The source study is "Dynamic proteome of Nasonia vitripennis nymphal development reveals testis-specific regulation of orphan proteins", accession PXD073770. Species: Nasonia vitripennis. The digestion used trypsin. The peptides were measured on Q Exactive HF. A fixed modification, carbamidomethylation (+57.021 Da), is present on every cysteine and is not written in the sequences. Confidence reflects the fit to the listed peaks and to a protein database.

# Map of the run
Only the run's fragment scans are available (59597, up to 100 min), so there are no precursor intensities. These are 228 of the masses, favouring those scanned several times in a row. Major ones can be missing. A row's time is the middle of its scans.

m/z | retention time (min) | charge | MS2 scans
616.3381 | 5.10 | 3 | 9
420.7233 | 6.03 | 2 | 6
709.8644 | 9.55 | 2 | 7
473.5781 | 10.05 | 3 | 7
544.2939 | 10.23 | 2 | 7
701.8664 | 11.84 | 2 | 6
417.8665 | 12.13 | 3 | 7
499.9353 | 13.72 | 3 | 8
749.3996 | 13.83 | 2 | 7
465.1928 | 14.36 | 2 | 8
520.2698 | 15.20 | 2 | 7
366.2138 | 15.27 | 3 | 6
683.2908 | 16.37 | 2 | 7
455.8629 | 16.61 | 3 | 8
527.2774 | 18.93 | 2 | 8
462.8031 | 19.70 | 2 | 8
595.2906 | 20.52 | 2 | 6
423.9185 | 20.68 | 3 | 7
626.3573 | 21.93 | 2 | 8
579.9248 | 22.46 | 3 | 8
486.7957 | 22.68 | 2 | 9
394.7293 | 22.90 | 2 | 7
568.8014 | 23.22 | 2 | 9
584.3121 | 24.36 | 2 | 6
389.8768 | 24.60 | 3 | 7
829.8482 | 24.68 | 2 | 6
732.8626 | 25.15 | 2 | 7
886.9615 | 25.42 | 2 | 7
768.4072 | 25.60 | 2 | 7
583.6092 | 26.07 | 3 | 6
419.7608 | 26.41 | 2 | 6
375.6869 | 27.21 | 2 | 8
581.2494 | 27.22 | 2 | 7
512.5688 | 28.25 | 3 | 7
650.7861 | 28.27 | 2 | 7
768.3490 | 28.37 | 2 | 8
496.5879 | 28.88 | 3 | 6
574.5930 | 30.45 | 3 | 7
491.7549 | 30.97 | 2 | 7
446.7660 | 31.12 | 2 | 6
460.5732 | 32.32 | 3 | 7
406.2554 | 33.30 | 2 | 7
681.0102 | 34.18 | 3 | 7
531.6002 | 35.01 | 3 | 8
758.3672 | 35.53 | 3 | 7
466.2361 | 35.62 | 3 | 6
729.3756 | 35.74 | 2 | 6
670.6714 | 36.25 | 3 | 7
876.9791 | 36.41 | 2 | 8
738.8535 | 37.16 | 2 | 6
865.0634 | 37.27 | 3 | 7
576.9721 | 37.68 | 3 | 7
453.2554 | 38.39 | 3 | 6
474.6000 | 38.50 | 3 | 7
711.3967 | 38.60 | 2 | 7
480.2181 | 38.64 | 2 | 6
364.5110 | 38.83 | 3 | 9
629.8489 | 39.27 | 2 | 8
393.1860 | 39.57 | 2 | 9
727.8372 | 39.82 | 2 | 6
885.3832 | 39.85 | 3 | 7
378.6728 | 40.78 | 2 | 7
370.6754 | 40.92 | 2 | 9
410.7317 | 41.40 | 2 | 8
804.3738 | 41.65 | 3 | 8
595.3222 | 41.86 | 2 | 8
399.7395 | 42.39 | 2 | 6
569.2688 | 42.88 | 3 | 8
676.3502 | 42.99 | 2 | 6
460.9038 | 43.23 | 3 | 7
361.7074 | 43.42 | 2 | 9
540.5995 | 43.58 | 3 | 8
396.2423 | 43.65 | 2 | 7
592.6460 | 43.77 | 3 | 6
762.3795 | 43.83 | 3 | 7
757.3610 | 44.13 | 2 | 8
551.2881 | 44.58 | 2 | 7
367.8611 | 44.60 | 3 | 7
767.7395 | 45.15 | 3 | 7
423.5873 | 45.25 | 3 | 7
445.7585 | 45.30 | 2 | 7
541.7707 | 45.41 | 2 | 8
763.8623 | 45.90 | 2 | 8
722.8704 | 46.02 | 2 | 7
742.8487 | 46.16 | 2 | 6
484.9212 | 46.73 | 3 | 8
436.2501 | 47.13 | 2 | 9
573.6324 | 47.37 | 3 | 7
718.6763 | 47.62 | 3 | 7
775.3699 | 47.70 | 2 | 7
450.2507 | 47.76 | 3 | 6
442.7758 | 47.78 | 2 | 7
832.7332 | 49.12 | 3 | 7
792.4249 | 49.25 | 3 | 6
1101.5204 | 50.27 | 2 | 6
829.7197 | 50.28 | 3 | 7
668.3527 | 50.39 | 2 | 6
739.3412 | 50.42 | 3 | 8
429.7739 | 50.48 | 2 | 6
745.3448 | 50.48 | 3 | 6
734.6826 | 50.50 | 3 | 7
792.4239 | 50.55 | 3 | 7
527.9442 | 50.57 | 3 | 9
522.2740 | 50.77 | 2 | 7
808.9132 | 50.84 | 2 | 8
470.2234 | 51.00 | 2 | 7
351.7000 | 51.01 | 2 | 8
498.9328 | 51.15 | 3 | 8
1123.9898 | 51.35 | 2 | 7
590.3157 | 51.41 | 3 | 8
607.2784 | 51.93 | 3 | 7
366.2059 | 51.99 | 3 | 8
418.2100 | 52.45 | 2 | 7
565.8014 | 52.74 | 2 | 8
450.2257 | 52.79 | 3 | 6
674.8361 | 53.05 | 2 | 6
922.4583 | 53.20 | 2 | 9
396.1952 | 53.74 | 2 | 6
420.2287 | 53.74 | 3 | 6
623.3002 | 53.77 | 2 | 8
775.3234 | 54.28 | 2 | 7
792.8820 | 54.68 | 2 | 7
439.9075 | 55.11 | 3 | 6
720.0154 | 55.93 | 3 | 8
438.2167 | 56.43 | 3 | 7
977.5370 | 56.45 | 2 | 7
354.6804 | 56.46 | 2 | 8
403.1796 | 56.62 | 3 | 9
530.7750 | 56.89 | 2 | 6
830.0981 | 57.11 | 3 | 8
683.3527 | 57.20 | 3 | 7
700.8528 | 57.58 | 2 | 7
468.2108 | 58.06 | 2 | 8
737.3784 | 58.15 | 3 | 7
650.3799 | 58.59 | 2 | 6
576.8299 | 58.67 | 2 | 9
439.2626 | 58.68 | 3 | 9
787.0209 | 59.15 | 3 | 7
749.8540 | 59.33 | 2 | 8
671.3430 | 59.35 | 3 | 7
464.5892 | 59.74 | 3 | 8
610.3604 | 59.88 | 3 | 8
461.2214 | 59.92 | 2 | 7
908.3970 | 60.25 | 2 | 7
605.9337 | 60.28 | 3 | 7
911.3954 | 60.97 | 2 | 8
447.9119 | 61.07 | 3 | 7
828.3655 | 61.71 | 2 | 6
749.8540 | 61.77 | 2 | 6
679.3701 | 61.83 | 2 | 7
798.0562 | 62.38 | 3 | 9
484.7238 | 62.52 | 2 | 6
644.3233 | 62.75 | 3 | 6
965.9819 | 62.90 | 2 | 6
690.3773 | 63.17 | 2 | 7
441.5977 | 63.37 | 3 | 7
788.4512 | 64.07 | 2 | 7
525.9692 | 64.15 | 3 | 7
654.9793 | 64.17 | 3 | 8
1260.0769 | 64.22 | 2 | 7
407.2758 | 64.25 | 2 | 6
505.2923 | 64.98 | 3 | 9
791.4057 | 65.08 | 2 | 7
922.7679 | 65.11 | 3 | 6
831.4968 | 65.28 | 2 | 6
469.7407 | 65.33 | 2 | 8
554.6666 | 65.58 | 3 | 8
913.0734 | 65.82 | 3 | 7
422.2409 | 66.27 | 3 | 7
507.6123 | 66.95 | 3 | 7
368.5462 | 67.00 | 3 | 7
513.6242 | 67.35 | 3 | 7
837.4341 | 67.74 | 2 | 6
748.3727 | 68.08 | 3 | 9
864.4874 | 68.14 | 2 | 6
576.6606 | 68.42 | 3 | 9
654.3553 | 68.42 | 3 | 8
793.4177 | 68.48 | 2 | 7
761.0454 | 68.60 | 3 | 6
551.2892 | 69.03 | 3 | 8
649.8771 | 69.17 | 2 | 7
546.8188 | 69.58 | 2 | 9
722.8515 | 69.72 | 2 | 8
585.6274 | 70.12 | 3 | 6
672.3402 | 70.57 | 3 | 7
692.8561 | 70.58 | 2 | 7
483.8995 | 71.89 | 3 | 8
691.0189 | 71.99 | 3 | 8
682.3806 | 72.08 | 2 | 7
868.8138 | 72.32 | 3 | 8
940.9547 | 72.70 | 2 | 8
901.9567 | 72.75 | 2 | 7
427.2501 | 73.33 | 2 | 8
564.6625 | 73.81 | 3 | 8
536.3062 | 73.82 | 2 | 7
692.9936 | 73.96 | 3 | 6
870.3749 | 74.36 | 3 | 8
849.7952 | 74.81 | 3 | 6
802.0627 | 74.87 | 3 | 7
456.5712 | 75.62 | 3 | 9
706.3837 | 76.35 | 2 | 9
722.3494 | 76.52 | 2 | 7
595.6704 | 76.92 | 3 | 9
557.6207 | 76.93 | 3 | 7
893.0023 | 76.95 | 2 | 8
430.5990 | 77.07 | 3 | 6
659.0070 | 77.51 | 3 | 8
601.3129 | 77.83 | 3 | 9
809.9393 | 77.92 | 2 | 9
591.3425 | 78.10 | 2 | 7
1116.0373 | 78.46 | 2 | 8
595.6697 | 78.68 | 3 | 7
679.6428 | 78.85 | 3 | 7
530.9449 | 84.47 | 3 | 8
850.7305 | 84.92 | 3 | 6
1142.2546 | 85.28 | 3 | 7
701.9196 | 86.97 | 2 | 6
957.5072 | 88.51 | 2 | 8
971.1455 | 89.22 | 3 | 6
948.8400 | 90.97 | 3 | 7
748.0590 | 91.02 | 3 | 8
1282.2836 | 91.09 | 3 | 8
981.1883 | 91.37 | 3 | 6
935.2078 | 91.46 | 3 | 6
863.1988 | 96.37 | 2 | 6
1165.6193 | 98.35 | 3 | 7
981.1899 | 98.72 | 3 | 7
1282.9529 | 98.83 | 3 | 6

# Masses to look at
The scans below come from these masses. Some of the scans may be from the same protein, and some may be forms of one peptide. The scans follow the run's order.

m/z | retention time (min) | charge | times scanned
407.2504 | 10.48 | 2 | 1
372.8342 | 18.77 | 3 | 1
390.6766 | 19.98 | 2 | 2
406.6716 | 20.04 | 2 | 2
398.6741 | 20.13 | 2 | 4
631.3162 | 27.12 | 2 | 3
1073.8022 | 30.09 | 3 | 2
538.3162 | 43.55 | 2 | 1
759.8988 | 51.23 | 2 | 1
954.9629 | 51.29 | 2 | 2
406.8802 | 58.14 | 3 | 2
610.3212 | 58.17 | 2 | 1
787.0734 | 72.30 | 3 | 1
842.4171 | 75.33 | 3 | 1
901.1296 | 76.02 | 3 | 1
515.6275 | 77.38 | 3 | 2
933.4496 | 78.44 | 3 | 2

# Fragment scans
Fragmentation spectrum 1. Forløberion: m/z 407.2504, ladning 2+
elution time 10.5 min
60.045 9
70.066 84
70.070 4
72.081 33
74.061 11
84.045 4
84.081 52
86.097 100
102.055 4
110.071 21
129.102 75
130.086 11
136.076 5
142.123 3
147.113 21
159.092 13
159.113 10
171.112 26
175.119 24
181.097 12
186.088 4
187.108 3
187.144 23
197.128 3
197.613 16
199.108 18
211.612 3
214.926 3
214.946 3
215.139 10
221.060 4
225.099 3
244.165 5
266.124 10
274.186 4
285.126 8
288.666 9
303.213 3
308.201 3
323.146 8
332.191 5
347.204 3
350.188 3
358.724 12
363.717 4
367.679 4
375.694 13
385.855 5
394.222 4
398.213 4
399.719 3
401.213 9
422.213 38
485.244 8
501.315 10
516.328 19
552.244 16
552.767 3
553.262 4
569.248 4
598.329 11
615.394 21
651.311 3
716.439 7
Peak annotations: imm P at 70.066 | imm V at 72.081 | imm T at 74.061 | imm K-NH3 at 84.081 | a2 at 171.112 | y1 at 175.119 | b2-H2O at 181.097 | b2 at 199.108 | y2 at 303.213 | y5 2+ at 308.201 | y6 2+ at 358.724 | y4 at 516.328 | y5 at 615.394 | y6 at 716.439
Candidate sequences:
1) PTVNVKR 95%

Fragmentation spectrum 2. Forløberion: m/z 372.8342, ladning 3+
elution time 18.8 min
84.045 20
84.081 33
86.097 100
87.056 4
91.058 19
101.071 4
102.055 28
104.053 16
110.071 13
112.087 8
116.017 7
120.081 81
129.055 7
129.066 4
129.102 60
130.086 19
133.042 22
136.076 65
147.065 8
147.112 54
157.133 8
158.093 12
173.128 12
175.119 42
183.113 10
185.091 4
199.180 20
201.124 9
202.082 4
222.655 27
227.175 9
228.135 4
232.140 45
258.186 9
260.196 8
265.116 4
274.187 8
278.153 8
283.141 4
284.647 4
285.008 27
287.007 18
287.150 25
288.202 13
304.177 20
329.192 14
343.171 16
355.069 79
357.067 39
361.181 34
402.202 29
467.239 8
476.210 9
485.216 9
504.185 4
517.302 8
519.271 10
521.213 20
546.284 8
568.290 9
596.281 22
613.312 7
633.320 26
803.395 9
Peak annotations: imm E-H2O at 84.045 | imm E at 102.055 | imm R-NH3 at 112.087 | imm F at 120.081 | imm C(cam) at 133.042 | imm Y at 136.076 | y1-NH3 at 158.093 | y1 at 175.119 | y2 at 232.140 | b2-NH3 at 287.150 | b2 at 304.177 | y3-H2O at 343.171 | y3 at 361.181 | b3 at 467.239 | y7-H2O 2+ at 476.210 | y7 2+ at 485.216 | y4-NH3 at 504.185 | y4 at 521.213 | a4 at 568.290 | b4 at 596.281
Candidate sequences:
1) FRYECEGR 99%

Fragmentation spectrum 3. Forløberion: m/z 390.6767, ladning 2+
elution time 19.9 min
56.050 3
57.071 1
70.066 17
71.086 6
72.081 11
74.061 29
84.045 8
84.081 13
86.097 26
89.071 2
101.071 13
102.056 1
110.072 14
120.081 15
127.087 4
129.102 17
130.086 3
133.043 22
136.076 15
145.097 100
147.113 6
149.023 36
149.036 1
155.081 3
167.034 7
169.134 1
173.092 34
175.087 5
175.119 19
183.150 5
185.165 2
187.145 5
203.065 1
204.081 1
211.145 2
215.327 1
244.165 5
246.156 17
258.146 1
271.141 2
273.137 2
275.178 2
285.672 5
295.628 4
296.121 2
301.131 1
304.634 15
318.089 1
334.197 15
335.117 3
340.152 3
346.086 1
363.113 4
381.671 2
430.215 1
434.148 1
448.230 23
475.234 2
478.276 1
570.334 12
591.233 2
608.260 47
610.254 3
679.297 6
Peak annotations: a1 at 74.061 | a2 at 145.097 | b2-H2O at 155.081 | b2 at 173.092 | y1 at 175.119 | y5-NH3 2+ at 296.121 | y5 2+ at 304.634 | y6 2+ at 340.152 | precursor-H2O 2+ at 381.671 | int GMNM at 434.148 | y5-NH3 at 591.233 | y5 at 608.260 | y6 at 679.297
Candidate sequences:
1) TAGMNMR 70%
2) something else 30%

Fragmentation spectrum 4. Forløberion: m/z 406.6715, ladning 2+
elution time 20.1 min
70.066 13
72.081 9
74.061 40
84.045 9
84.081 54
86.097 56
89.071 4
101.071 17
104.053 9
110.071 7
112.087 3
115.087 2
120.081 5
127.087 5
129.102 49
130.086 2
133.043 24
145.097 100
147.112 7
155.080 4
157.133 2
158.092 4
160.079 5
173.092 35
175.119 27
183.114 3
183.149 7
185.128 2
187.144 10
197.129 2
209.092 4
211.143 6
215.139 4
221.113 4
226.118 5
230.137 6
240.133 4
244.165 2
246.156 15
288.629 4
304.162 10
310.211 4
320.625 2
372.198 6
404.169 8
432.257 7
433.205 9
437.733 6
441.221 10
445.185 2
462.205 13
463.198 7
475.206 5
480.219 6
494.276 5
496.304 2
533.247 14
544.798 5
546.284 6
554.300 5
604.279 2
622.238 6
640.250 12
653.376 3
Peak annotations: a1 at 74.061 | imm M at 104.053 | imm R-NH3 at 112.087 | a2 at 145.097 | b2-H2O at 155.080 | y1-NH3 at 158.092 | b2 at 173.092 | y1 at 175.119 | y5-CH4SO 2+ at 288.629 | y5 2+ at 320.625 | y3-CH4SO at 372.198 | y5 at 640.250
Candidate sequences:
1) TAGM(+15.99)NM(+15.99)R 55%
2) something else 45%

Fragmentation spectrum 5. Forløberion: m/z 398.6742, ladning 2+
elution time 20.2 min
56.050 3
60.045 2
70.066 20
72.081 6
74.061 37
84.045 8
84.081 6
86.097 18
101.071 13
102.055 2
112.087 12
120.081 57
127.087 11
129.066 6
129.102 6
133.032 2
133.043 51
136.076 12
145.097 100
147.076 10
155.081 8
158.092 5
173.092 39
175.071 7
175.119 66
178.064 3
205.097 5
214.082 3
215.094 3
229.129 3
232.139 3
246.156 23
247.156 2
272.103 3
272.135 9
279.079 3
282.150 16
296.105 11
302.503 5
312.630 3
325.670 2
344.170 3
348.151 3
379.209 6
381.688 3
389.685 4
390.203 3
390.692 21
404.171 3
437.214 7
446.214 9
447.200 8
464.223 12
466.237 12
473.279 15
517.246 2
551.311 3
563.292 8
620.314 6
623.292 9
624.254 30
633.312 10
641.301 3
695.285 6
Peak annotations: a1 at 74.061 | imm R-NH3 at 112.087 | a2 at 145.097 | b2-H2O at 155.081 | y1-NH3 at 158.092 | b2 at 173.092 | y1 at 175.119 | y5 2+ at 312.630 | y6 2+ at 348.151 | y5 at 624.254 | y6 at 695.285
Candidate sequences:
1) TAGM(+15.99)NMR 60%
2) TAGMNM(+15.99)R 10%
3) something else 30%
The fragments leave the site open.

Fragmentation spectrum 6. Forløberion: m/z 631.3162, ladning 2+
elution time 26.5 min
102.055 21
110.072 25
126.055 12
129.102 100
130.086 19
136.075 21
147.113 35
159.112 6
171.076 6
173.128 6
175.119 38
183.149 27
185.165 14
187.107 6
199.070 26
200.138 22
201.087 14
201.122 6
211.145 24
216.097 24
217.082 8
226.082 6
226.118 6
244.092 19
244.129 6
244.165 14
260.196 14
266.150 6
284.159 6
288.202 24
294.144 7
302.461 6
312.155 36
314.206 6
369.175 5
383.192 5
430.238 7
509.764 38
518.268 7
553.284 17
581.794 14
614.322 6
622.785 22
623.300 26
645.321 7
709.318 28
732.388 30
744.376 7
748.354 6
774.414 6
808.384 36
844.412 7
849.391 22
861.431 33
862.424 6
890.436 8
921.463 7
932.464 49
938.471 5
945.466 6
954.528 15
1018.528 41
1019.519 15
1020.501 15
Peak annotations: a1 at 102.055 | y1-H2O at 129.102 | y1-NH3 at 130.086 | y1 at 147.113 | b2-H2O at 199.070 | b2 at 217.082 | y2 at 260.196 | b3-H2O at 312.155 | b4-H2O at 383.192 | y6 at 732.388 | y7 at 861.431 | y8 at 932.464
Candidate sequences:
1) ESIAENQETIK 99%

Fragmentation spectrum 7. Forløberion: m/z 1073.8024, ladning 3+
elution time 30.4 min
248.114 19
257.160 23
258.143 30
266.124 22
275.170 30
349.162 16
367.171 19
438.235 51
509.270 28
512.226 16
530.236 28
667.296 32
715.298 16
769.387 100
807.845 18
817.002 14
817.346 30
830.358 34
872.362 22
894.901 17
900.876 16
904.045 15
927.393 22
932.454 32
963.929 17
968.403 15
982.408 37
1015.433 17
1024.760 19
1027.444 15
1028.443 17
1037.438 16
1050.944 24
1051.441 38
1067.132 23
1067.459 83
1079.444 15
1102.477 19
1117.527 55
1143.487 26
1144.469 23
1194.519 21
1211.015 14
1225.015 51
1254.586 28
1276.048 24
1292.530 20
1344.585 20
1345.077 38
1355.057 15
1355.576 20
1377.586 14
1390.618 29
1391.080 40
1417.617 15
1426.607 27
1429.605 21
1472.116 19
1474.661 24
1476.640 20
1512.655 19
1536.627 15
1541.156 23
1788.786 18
Peak annotations: none
Candidate sequences: no confident match
Seems to contain ions of: HGATYHYGQGGYHGQEGYHGQYPYAYQK, charge 3, m/z 1073.14; its peaks: b3 at 266.124 | y2 at 275.170 | b4 at 367.171 | y3 at 438.235 | y4 at 509.270 | b5 at 530.236 | b6 at 667.296 | y6 at 769.387 | b7 at 830.358 | y7 at 932.454 | b9 at 1015.433 | y9 at 1117.527 | y10 at 1254.586 | b13 at 1429.605 | y15 at 1788.786

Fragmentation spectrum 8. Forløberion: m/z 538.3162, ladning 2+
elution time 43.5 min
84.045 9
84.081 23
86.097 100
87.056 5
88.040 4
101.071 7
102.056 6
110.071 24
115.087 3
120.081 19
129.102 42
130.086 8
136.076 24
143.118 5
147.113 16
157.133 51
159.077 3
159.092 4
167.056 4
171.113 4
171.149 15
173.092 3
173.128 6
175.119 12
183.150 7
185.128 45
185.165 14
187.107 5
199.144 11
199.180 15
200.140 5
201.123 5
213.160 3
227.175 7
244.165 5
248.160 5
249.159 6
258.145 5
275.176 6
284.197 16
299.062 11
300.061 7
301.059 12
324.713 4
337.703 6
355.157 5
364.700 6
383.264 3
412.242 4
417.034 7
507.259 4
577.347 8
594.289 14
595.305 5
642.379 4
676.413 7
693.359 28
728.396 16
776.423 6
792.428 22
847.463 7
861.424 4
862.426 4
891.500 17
Peak annotations: imm K-NH3 at 84.081 | imm L/I at 86.097 | y1-H2O at 129.102 | y1-NH3 at 130.086 | y1 at 147.113 | a2 at 157.133 | int VV-CO at 171.149 | int VT-CO at 173.128 | b2 at 185.128 | int IV-CO at 185.165 | int VS at 187.107 | int VV at 199.144 | int VT at 201.123 | int IV at 213.160 | y2 at 248.160 | b3 at 284.197 | b4 at 383.264 | y4 at 507.259 | y5 at 594.289 | y6 at 693.359 | y7 at 792.428 | y8 at 891.500
Candidate sequences:
1) AIVVVSCVTK 90%

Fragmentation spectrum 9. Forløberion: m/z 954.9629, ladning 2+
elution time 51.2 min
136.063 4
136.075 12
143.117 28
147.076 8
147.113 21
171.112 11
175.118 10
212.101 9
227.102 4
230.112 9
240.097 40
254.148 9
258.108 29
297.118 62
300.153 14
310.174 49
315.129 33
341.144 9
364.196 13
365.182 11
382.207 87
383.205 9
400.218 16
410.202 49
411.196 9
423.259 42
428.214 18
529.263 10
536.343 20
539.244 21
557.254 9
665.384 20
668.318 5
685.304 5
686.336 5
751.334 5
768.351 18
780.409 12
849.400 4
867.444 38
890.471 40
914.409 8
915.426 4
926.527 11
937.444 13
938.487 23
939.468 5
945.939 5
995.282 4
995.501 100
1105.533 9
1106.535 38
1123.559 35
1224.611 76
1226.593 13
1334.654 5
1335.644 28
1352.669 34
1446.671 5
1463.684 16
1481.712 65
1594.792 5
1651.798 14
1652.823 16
Peak annotations: imm Y at 136.075 | int GI-CO at 143.117 | y1 at 147.113 | int GI at 171.112 | a2 at 230.112 | b2-H2O at 240.097 | b2 at 258.108 | b3-H2O at 297.118 | int GIE at 300.153 | y2 at 310.174 | b3 at 315.129 | a4 at 400.218 | b4-H2O at 410.202 | y3 at 423.259 | b4 at 428.214 | a5 at 529.263 | y4 at 536.343 | b5-H2O at 539.244 | b5 at 557.254 | y5 at 665.384 | y12-NH3 2+ at 668.318 | b6 at 685.304 | b7-H2O at 768.351 | y6 at 780.409 | y7 at 867.444 | b8 at 914.409 | y8 at 938.487 | y9 at 995.501 | y10-H2O at 1105.533 | y10-NH3 at 1106.535 | y10 at 1123.559 | y11 at 1224.611 | y12-H2O at 1334.654 | y12-NH3 at 1335.644 | y12 at 1352.669 | y13-H2O at 1463.684 | y13 at 1481.712 | y14 at 1594.792 | y15 at 1651.798
Candidate sequences:
1) EQGIEQTQGASDEILYK 99%

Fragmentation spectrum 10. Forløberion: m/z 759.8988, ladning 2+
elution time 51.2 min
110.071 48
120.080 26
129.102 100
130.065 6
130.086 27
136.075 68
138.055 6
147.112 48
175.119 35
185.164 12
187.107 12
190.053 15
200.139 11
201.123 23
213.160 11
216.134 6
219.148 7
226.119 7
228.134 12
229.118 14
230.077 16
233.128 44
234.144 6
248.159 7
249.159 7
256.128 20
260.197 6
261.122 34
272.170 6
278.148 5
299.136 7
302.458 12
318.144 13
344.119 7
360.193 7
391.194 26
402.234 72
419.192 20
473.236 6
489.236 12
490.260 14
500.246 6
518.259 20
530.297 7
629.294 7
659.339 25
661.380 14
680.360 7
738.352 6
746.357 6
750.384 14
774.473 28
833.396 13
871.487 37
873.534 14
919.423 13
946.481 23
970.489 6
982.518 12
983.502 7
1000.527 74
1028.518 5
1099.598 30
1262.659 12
Peak annotations: y1-H2O at 129.102 | y1-NH3 at 130.086 | imm Y at 136.075 | y1 at 147.112 | int IV-CO at 185.164 | int VE-CO at 201.123 | int IV at 213.160 | y2-H2O at 216.134 | int QP at 226.119 | a3 at 228.134 | int VE at 229.118 | int PY-CO at 233.128 | y2 at 234.144 | b3 at 256.128 | int PY at 261.122 | int GPY at 318.144 | int PYV at 360.193 | a4 at 391.194 | y4 at 402.234 | b4 at 419.192 | int PYVE at 489.236 | b5-H2O at 500.246 | b5 at 518.259 | y5 at 530.297 | b6-H2O at 629.294 | y6 at 659.339 | y12 2+ at 680.360 | precursor-H2O 2+ at 750.384 | y8 at 871.487 | b9-H2O at 970.489 | y9-H2O at 982.518 | y9-NH3 at 983.502 | y9 at 1000.527 | y10 at 1099.598 | y11 at 1262.659
Candidate sequences:
1) TGPYVEIVEQPASK at M+1 99%

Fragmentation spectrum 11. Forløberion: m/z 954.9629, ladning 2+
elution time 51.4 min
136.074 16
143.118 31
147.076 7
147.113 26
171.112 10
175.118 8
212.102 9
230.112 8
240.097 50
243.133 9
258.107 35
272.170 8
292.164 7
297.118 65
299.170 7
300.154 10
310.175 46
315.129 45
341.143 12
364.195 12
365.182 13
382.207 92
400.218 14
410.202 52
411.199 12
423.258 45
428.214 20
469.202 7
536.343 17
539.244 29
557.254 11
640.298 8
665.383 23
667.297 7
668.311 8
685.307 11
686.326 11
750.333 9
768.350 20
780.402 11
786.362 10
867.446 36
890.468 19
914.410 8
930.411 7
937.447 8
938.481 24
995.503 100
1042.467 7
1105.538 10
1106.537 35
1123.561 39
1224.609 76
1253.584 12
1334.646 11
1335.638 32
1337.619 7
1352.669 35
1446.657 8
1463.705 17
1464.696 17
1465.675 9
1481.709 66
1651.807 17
The same precursor as scan 9 and at about the same time. The peaks in common include that scan's y7, y8, y9, y10, y11, y12, y13 and y15.
Peak annotations: imm Y at 136.074 | int GI-CO at 143.118 | y1 at 147.113 | int GI at 171.112 | a2 at 230.112 | b2-H2O at 240.097 | int IE at 243.133 | b2 at 258.107 | y2-H2O at 292.164 | b3-H2O at 297.118 | int QGI at 299.170 | int GIE at 300.154 | y2 at 310.175 | b3 at 315.129 | a4 at 400.218 | b4-H2O at 410.202 | y3 at 423.258 | b4 at 428.214 | y4 at 536.343 | b5-H2O at 539.244 | b5 at 557.254 | y5 at 665.383 | b6-H2O at 667.297 | b6 at 685.307 | b7-H2O at 768.350 | y6 at 780.402 | b7 at 786.362 | y7 at 867.446 | b8 at 914.410 | y8 at 938.481 | y9 at 995.503 | b10 at 1042.467 | y10-H2O at 1105.538 | y10-NH3 at 1106.537 | y10 at 1123.561 | y11 at 1224.609 | y12-H2O at 1334.646 | y12-NH3 at 1335.638 | y12 at 1352.669 | y13-H2O at 1463.705 | y13-NH3 at 1464.696 | y13 at 1481.709 | y15 at 1651.807
Candidate sequences:
1) EQGIEQTQGASDEILYK 99%

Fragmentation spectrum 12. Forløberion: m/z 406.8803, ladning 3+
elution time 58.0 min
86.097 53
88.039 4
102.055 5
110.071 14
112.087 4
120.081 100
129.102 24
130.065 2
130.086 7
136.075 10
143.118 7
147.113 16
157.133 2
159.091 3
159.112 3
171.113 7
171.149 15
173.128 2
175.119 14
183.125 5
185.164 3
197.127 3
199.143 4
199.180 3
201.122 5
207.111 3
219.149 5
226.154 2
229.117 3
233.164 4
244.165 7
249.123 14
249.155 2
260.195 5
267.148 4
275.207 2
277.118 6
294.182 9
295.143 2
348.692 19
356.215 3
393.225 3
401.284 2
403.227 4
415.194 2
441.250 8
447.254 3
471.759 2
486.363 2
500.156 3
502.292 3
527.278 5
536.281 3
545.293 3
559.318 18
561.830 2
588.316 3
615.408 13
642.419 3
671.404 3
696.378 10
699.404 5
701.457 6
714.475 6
Peak annotations: imm L/I at 86.097 | imm D at 88.039 | imm E at 102.055 | imm H at 110.071 | imm R-NH3 at 112.087 | imm F at 120.081 | y1 at 175.119 | int LD-CO at 201.122 | int LD at 229.117 | a2 at 249.123 | b2 at 277.118 | y6 2+ at 348.692 | int VHGV at 393.225 | y3 at 403.227 | y8 2+ at 471.759 | y4 at 502.292 | y9-H2O 2+ at 527.278 | y9 2+ at 536.281 | y5 at 559.318 | y6 at 696.378
Candidate sequences:
1) FEFVHGVLDR 99%

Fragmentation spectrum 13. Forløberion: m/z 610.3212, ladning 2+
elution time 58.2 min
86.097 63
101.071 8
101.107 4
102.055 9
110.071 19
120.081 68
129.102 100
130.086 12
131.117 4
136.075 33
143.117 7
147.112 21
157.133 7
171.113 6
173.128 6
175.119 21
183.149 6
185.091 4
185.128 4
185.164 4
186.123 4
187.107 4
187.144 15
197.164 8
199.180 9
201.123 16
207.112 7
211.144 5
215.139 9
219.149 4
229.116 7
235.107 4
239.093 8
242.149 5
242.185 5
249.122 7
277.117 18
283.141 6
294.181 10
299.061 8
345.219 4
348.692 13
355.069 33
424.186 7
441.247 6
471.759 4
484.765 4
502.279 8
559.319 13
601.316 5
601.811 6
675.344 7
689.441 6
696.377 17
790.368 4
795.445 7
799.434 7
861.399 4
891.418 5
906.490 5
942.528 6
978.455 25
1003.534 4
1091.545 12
Peak annotations: imm L/I at 86.097 | imm E at 102.055 | imm H at 110.071 | imm F at 120.081 | y1 at 175.119 | a2 at 249.122 | b2 at 277.117 | y6 2+ at 348.692 | b3 at 424.186 | y8 2+ at 471.759 | y5 at 559.319 | y6 at 696.377 | y7 at 795.445
Candidate sequences:
1) FEFVHGVLDR at M+1 99%

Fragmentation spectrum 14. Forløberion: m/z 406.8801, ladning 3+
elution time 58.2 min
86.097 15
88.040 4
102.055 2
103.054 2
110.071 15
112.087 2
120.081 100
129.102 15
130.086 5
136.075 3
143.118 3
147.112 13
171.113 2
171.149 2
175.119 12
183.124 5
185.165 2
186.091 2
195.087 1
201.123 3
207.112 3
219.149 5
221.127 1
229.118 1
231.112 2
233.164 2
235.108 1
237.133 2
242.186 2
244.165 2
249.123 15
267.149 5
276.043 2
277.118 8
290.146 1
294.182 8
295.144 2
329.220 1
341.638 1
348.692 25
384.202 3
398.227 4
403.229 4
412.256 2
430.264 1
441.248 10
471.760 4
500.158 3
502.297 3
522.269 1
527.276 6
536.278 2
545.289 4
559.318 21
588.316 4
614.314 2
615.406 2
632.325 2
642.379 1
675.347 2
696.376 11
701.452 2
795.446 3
Same precursor as scan 12 and at about the same time. Shared peaks include scan 12's y1, y3, y4, y5, y6, y6 2+, y8 2+ and y9 2+.
Peak annotations: imm L/I at 86.097 | imm D at 88.040 | imm E at 102.055 | imm H at 110.071 | imm R-NH3 at 112.087 | imm F at 120.081 | y1 at 175.119 | int HG at 195.087 | int LD-CO at 201.123 | int LD at 229.118 | int VH at 237.133 | a2 at 249.123 | b2 at 277.118 | y2 at 290.146 | y6 2+ at 348.692 | int FVH at 384.202 | y7 2+ at 398.227 | y3 at 403.229 | y8 2+ at 471.760 | y4 at 502.297 | y9-H2O 2+ at 527.276 | y9 2+ at 536.278 | y5 at 559.318 | y6 at 696.376 | y7 at 795.446
Candidate sequences:
1) FEFVHGVLDR 99%

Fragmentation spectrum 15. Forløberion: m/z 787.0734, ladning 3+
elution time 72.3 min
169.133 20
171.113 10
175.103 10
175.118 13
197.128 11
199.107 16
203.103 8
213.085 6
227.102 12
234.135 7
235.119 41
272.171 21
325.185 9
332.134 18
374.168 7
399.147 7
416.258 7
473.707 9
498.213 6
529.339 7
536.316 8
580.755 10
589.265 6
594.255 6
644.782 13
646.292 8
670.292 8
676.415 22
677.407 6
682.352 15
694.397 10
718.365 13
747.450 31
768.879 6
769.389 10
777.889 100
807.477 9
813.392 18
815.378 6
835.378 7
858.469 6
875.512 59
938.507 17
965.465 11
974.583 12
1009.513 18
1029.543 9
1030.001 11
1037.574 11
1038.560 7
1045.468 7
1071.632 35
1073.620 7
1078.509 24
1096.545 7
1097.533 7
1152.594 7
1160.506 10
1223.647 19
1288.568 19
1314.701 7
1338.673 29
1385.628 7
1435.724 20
Peak annotations: a2 at 171.113 | y1 at 175.118 | b2 at 199.107 | int QPV at 325.185 | y3 at 416.258 | b8 2+ at 473.707 | int MTHQ at 498.213 | y4 at 529.339 | y9 2+ at 536.316 | b10 2+ at 580.755 | b11 2+ at 644.782 | y5 at 676.415 | y6 at 747.450 | y7-NH3 at 858.469 | y7 at 875.512 | y8 at 974.583 | b9 at 1045.468 | y9 at 1071.632 | b10 at 1160.506 | b11 at 1288.568 | y11 at 1314.701 | b12 at 1385.628
Candidate sequences:
1) TPSYMTHQVDQPVQAFIQLR 90%
Likely co-fragmented peptide: HPDADVMITFASLR, charge 2, m/z 786.90; its peaks: b2 at 235.119 | y7 at 807.477 | y8 at 938.507 | y9 at 1037.574 | y11 at 1223.647 | y12 at 1338.673 | y13 at 1435.724

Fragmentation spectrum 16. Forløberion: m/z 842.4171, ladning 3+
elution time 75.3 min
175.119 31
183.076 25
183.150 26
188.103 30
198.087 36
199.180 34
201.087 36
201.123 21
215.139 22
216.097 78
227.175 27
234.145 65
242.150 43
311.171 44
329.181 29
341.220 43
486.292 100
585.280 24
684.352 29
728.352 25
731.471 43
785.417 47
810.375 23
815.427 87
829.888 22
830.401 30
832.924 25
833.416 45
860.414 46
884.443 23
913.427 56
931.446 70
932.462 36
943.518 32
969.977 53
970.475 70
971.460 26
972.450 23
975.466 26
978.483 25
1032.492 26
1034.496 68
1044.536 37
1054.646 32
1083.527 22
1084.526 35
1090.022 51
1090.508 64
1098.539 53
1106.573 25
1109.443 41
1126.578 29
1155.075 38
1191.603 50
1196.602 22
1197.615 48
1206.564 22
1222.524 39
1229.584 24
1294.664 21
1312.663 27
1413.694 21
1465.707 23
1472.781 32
Peak annotations: a2 at 188.103 | b2-H2O at 198.087 | b2 at 216.097 | b3-H2O at 311.171 | b3 at 329.181 | y7 at 815.427 | y14 2+ at 833.416 | y15 2+ at 913.427 | y8 at 943.518 | y16 2+ at 969.977 | y16 2+ isotope at 970.475 | b17 2+ at 1032.492 | y17 2+ at 1034.496 | b18 2+ at 1090.022 | y18 2+ at 1098.539 | y9 at 1106.573 | y19 2+ at 1155.075 | y20-H2O 2+ at 1196.602 | y12 at 1465.707
Candidate sequences:
1) NTIQELCSLNNMYKPTRDDVI at M+1 99%

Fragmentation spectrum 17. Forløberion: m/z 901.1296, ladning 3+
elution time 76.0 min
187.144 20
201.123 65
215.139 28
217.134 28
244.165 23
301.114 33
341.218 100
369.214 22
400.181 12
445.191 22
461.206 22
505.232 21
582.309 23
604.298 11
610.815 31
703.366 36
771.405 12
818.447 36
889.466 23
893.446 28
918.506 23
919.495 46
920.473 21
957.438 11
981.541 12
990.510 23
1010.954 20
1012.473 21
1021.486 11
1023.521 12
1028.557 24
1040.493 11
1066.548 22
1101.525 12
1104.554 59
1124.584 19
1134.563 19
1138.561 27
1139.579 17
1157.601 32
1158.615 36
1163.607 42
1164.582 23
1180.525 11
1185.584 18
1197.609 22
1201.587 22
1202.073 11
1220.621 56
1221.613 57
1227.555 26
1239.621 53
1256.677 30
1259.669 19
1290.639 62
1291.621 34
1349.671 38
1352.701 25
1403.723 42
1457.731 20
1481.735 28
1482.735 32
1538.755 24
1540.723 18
Peak annotations: int TI-CO at 187.144 | b2 at 201.123 | int TI at 215.139 | y2 at 244.165 | y3 at 341.218 | b4-H2O at 369.214 | int DLDT at 445.191 | y10 2+ at 582.309 | y11 2+ at 610.815 | y7 at 818.447 | y8 at 919.495 | y9 at 1066.548 | y20 2+ at 1101.525 | b11 at 1138.561 | y10 at 1163.607 | y22 2+ at 1201.587 | y11 at 1220.621 | b12-H2O at 1221.613 | b12 at 1239.621 | y12 at 1349.671 | b13 at 1352.701 | b14 at 1481.735 | b14 isotope at 1482.735 | b15 at 1538.755
Candidate sequences:
1) SLVSIGTHDLDTIEGPFTYDAKPPK 99%

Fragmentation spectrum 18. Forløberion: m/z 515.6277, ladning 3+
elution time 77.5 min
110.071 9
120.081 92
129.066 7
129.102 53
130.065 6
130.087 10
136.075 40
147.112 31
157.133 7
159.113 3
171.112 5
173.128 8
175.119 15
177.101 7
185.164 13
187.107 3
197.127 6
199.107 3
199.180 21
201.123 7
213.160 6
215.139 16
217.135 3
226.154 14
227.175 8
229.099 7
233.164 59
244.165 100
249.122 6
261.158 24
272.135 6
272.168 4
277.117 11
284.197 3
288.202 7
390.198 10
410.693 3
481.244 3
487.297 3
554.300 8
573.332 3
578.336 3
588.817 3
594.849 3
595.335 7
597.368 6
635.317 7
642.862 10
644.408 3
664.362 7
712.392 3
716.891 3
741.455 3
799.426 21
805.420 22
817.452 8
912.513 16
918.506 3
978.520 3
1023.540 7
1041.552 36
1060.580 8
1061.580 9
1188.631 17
Peak annotations: imm F at 120.081 | y1-H2O at 129.102 | y1-NH3 at 130.087 | y1 at 147.112 | y2-H2O at 226.154 | a2 at 233.164 | y2 at 244.165 | b2 at 261.158 | b3 at 390.198 | y10 2+ at 578.336 | y11 2+ at 642.862 | y6 at 741.455
Candidate sequences:
1) LFEISDVILRDPK 90%

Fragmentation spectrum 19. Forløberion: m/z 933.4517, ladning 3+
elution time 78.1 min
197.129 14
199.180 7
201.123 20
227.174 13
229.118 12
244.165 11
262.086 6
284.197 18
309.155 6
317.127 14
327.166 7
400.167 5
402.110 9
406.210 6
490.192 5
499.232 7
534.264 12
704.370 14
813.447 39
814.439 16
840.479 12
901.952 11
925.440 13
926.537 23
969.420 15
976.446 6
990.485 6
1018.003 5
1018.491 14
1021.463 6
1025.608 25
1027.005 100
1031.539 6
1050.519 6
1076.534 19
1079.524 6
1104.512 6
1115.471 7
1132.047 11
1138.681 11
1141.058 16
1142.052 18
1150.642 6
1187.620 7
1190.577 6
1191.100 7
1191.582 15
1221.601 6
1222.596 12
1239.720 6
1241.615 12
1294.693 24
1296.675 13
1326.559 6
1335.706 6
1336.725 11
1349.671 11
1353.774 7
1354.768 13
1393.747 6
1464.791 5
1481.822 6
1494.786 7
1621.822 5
Peak annotations: int LGI at 284.197 | b3 at 317.127 | b4-H2O at 400.167 | y3 at 406.210 | int CTVE at 490.192 | b5-H2O at 499.232 | y4 at 534.264 | y6 at 704.370 | y18-H2O 2+ at 1018.003 | y18-NH3 2+ at 1018.491 | y18 2+ at 1027.005 | y19 2+ at 1076.534 | y20-H2O 2+ at 1132.047 | y20 2+ at 1141.058 | y21 2+ at 1190.577 | y11 at 1294.693 | y12 at 1393.747 | y13 at 1494.786
Candidate sequences:
1) GVCTVEVPSENMTVSFDKLGIQCVK at M+1 90%

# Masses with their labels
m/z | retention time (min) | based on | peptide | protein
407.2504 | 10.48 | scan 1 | PTVNVKR | Phenylalanine--tRNA ligase beta subunit (A0A7M6UUY0)
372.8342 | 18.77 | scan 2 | FRYECEGR | RHD domain-containing protein (A0A7M7QDN9)
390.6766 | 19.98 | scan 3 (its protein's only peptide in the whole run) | TAGMNMR (uncertain) | Integrase catalytic domain-containing protein (A0A7M7LV28), if the peptide is right (rests on one peptide)
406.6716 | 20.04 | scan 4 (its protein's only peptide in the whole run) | TAGM(+15.99)NM(+15.99)R (uncertain) | Integrase catalytic domain-containing protein (A0A7M7LV28), if the peptide is right (rests on one peptide)
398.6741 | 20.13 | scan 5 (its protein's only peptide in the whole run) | TAGM(+15.99)NMR (uncertain) | Integrase catalytic domain-containing protein (A0A7M7LV28), if the peptide is right (rests on one peptide)
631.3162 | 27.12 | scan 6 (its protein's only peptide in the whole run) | ESIAENQETIK | Transforming acidic coiled-coil-containing protein C-terminal domain-containing protein (A0A7M7LSB7) (rests on one peptide)
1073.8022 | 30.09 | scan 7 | unlabelled | -
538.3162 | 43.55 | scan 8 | AIVVVSCVTK | RHD domain-containing protein (A0A7M7QDN9)
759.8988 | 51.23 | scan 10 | TGPYVEIVEQPASK at M+1 | RHD domain-containing protein (A0A7M7QDN9)
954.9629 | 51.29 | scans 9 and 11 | EQGIEQTQGASDEILYK | Phenylalanine--tRNA ligase beta subunit (A0A7M6UUY0)
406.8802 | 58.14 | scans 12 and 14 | FEFVHGVLDR | Phenylalanine--tRNA ligase beta subunit (A0A7M6UUY0)
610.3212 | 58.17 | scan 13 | FEFVHGVLDR at M+1 | Phenylalanine--tRNA ligase beta subunit (A0A7M6UUY0)
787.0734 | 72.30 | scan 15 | TPSYMTHQVDQPVQAFIQLR | RHD domain-containing protein (A0A7M7QDN9)
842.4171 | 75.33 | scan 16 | NTIQELCSLNNMYKPTRDDVI at M+1 | RHD domain-containing protein (A0A7M7QDN9)
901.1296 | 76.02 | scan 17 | SLVSIGTHDLDTIEGPFTYDAKPPK | Phenylalanine--tRNA ligase beta subunit (A0A7M6UUY0)
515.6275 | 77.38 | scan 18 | LFEISDVILRDPK | Phenylalanine--tRNA ligase beta subunit (A0A7M6UUY0)
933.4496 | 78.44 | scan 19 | GVCTVEVPSENMTVSFDKLGIQCVK at M+1 | RHD domain-containing protein (A0A7M7QDN9)

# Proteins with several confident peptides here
- Scans 1, 9, 11, 12, 13, 14, 17 and 18: 5 peptides of Phenylalanine--tRNA ligase beta subunit (A0A7M6UUY0). These scans cover residues 2-8, 48-64, 154-178, 472-484 and 506-515 of its 589 residues.
- Scans 2, 8, 10, 15, 16 and 19: 6 peptides of RHD domain-containing protein (A0A7M7QDN9). These scans cover residues 53-66, 70-77, 106-115, 135-159, 298-317 and 561-581 of its 581 residues.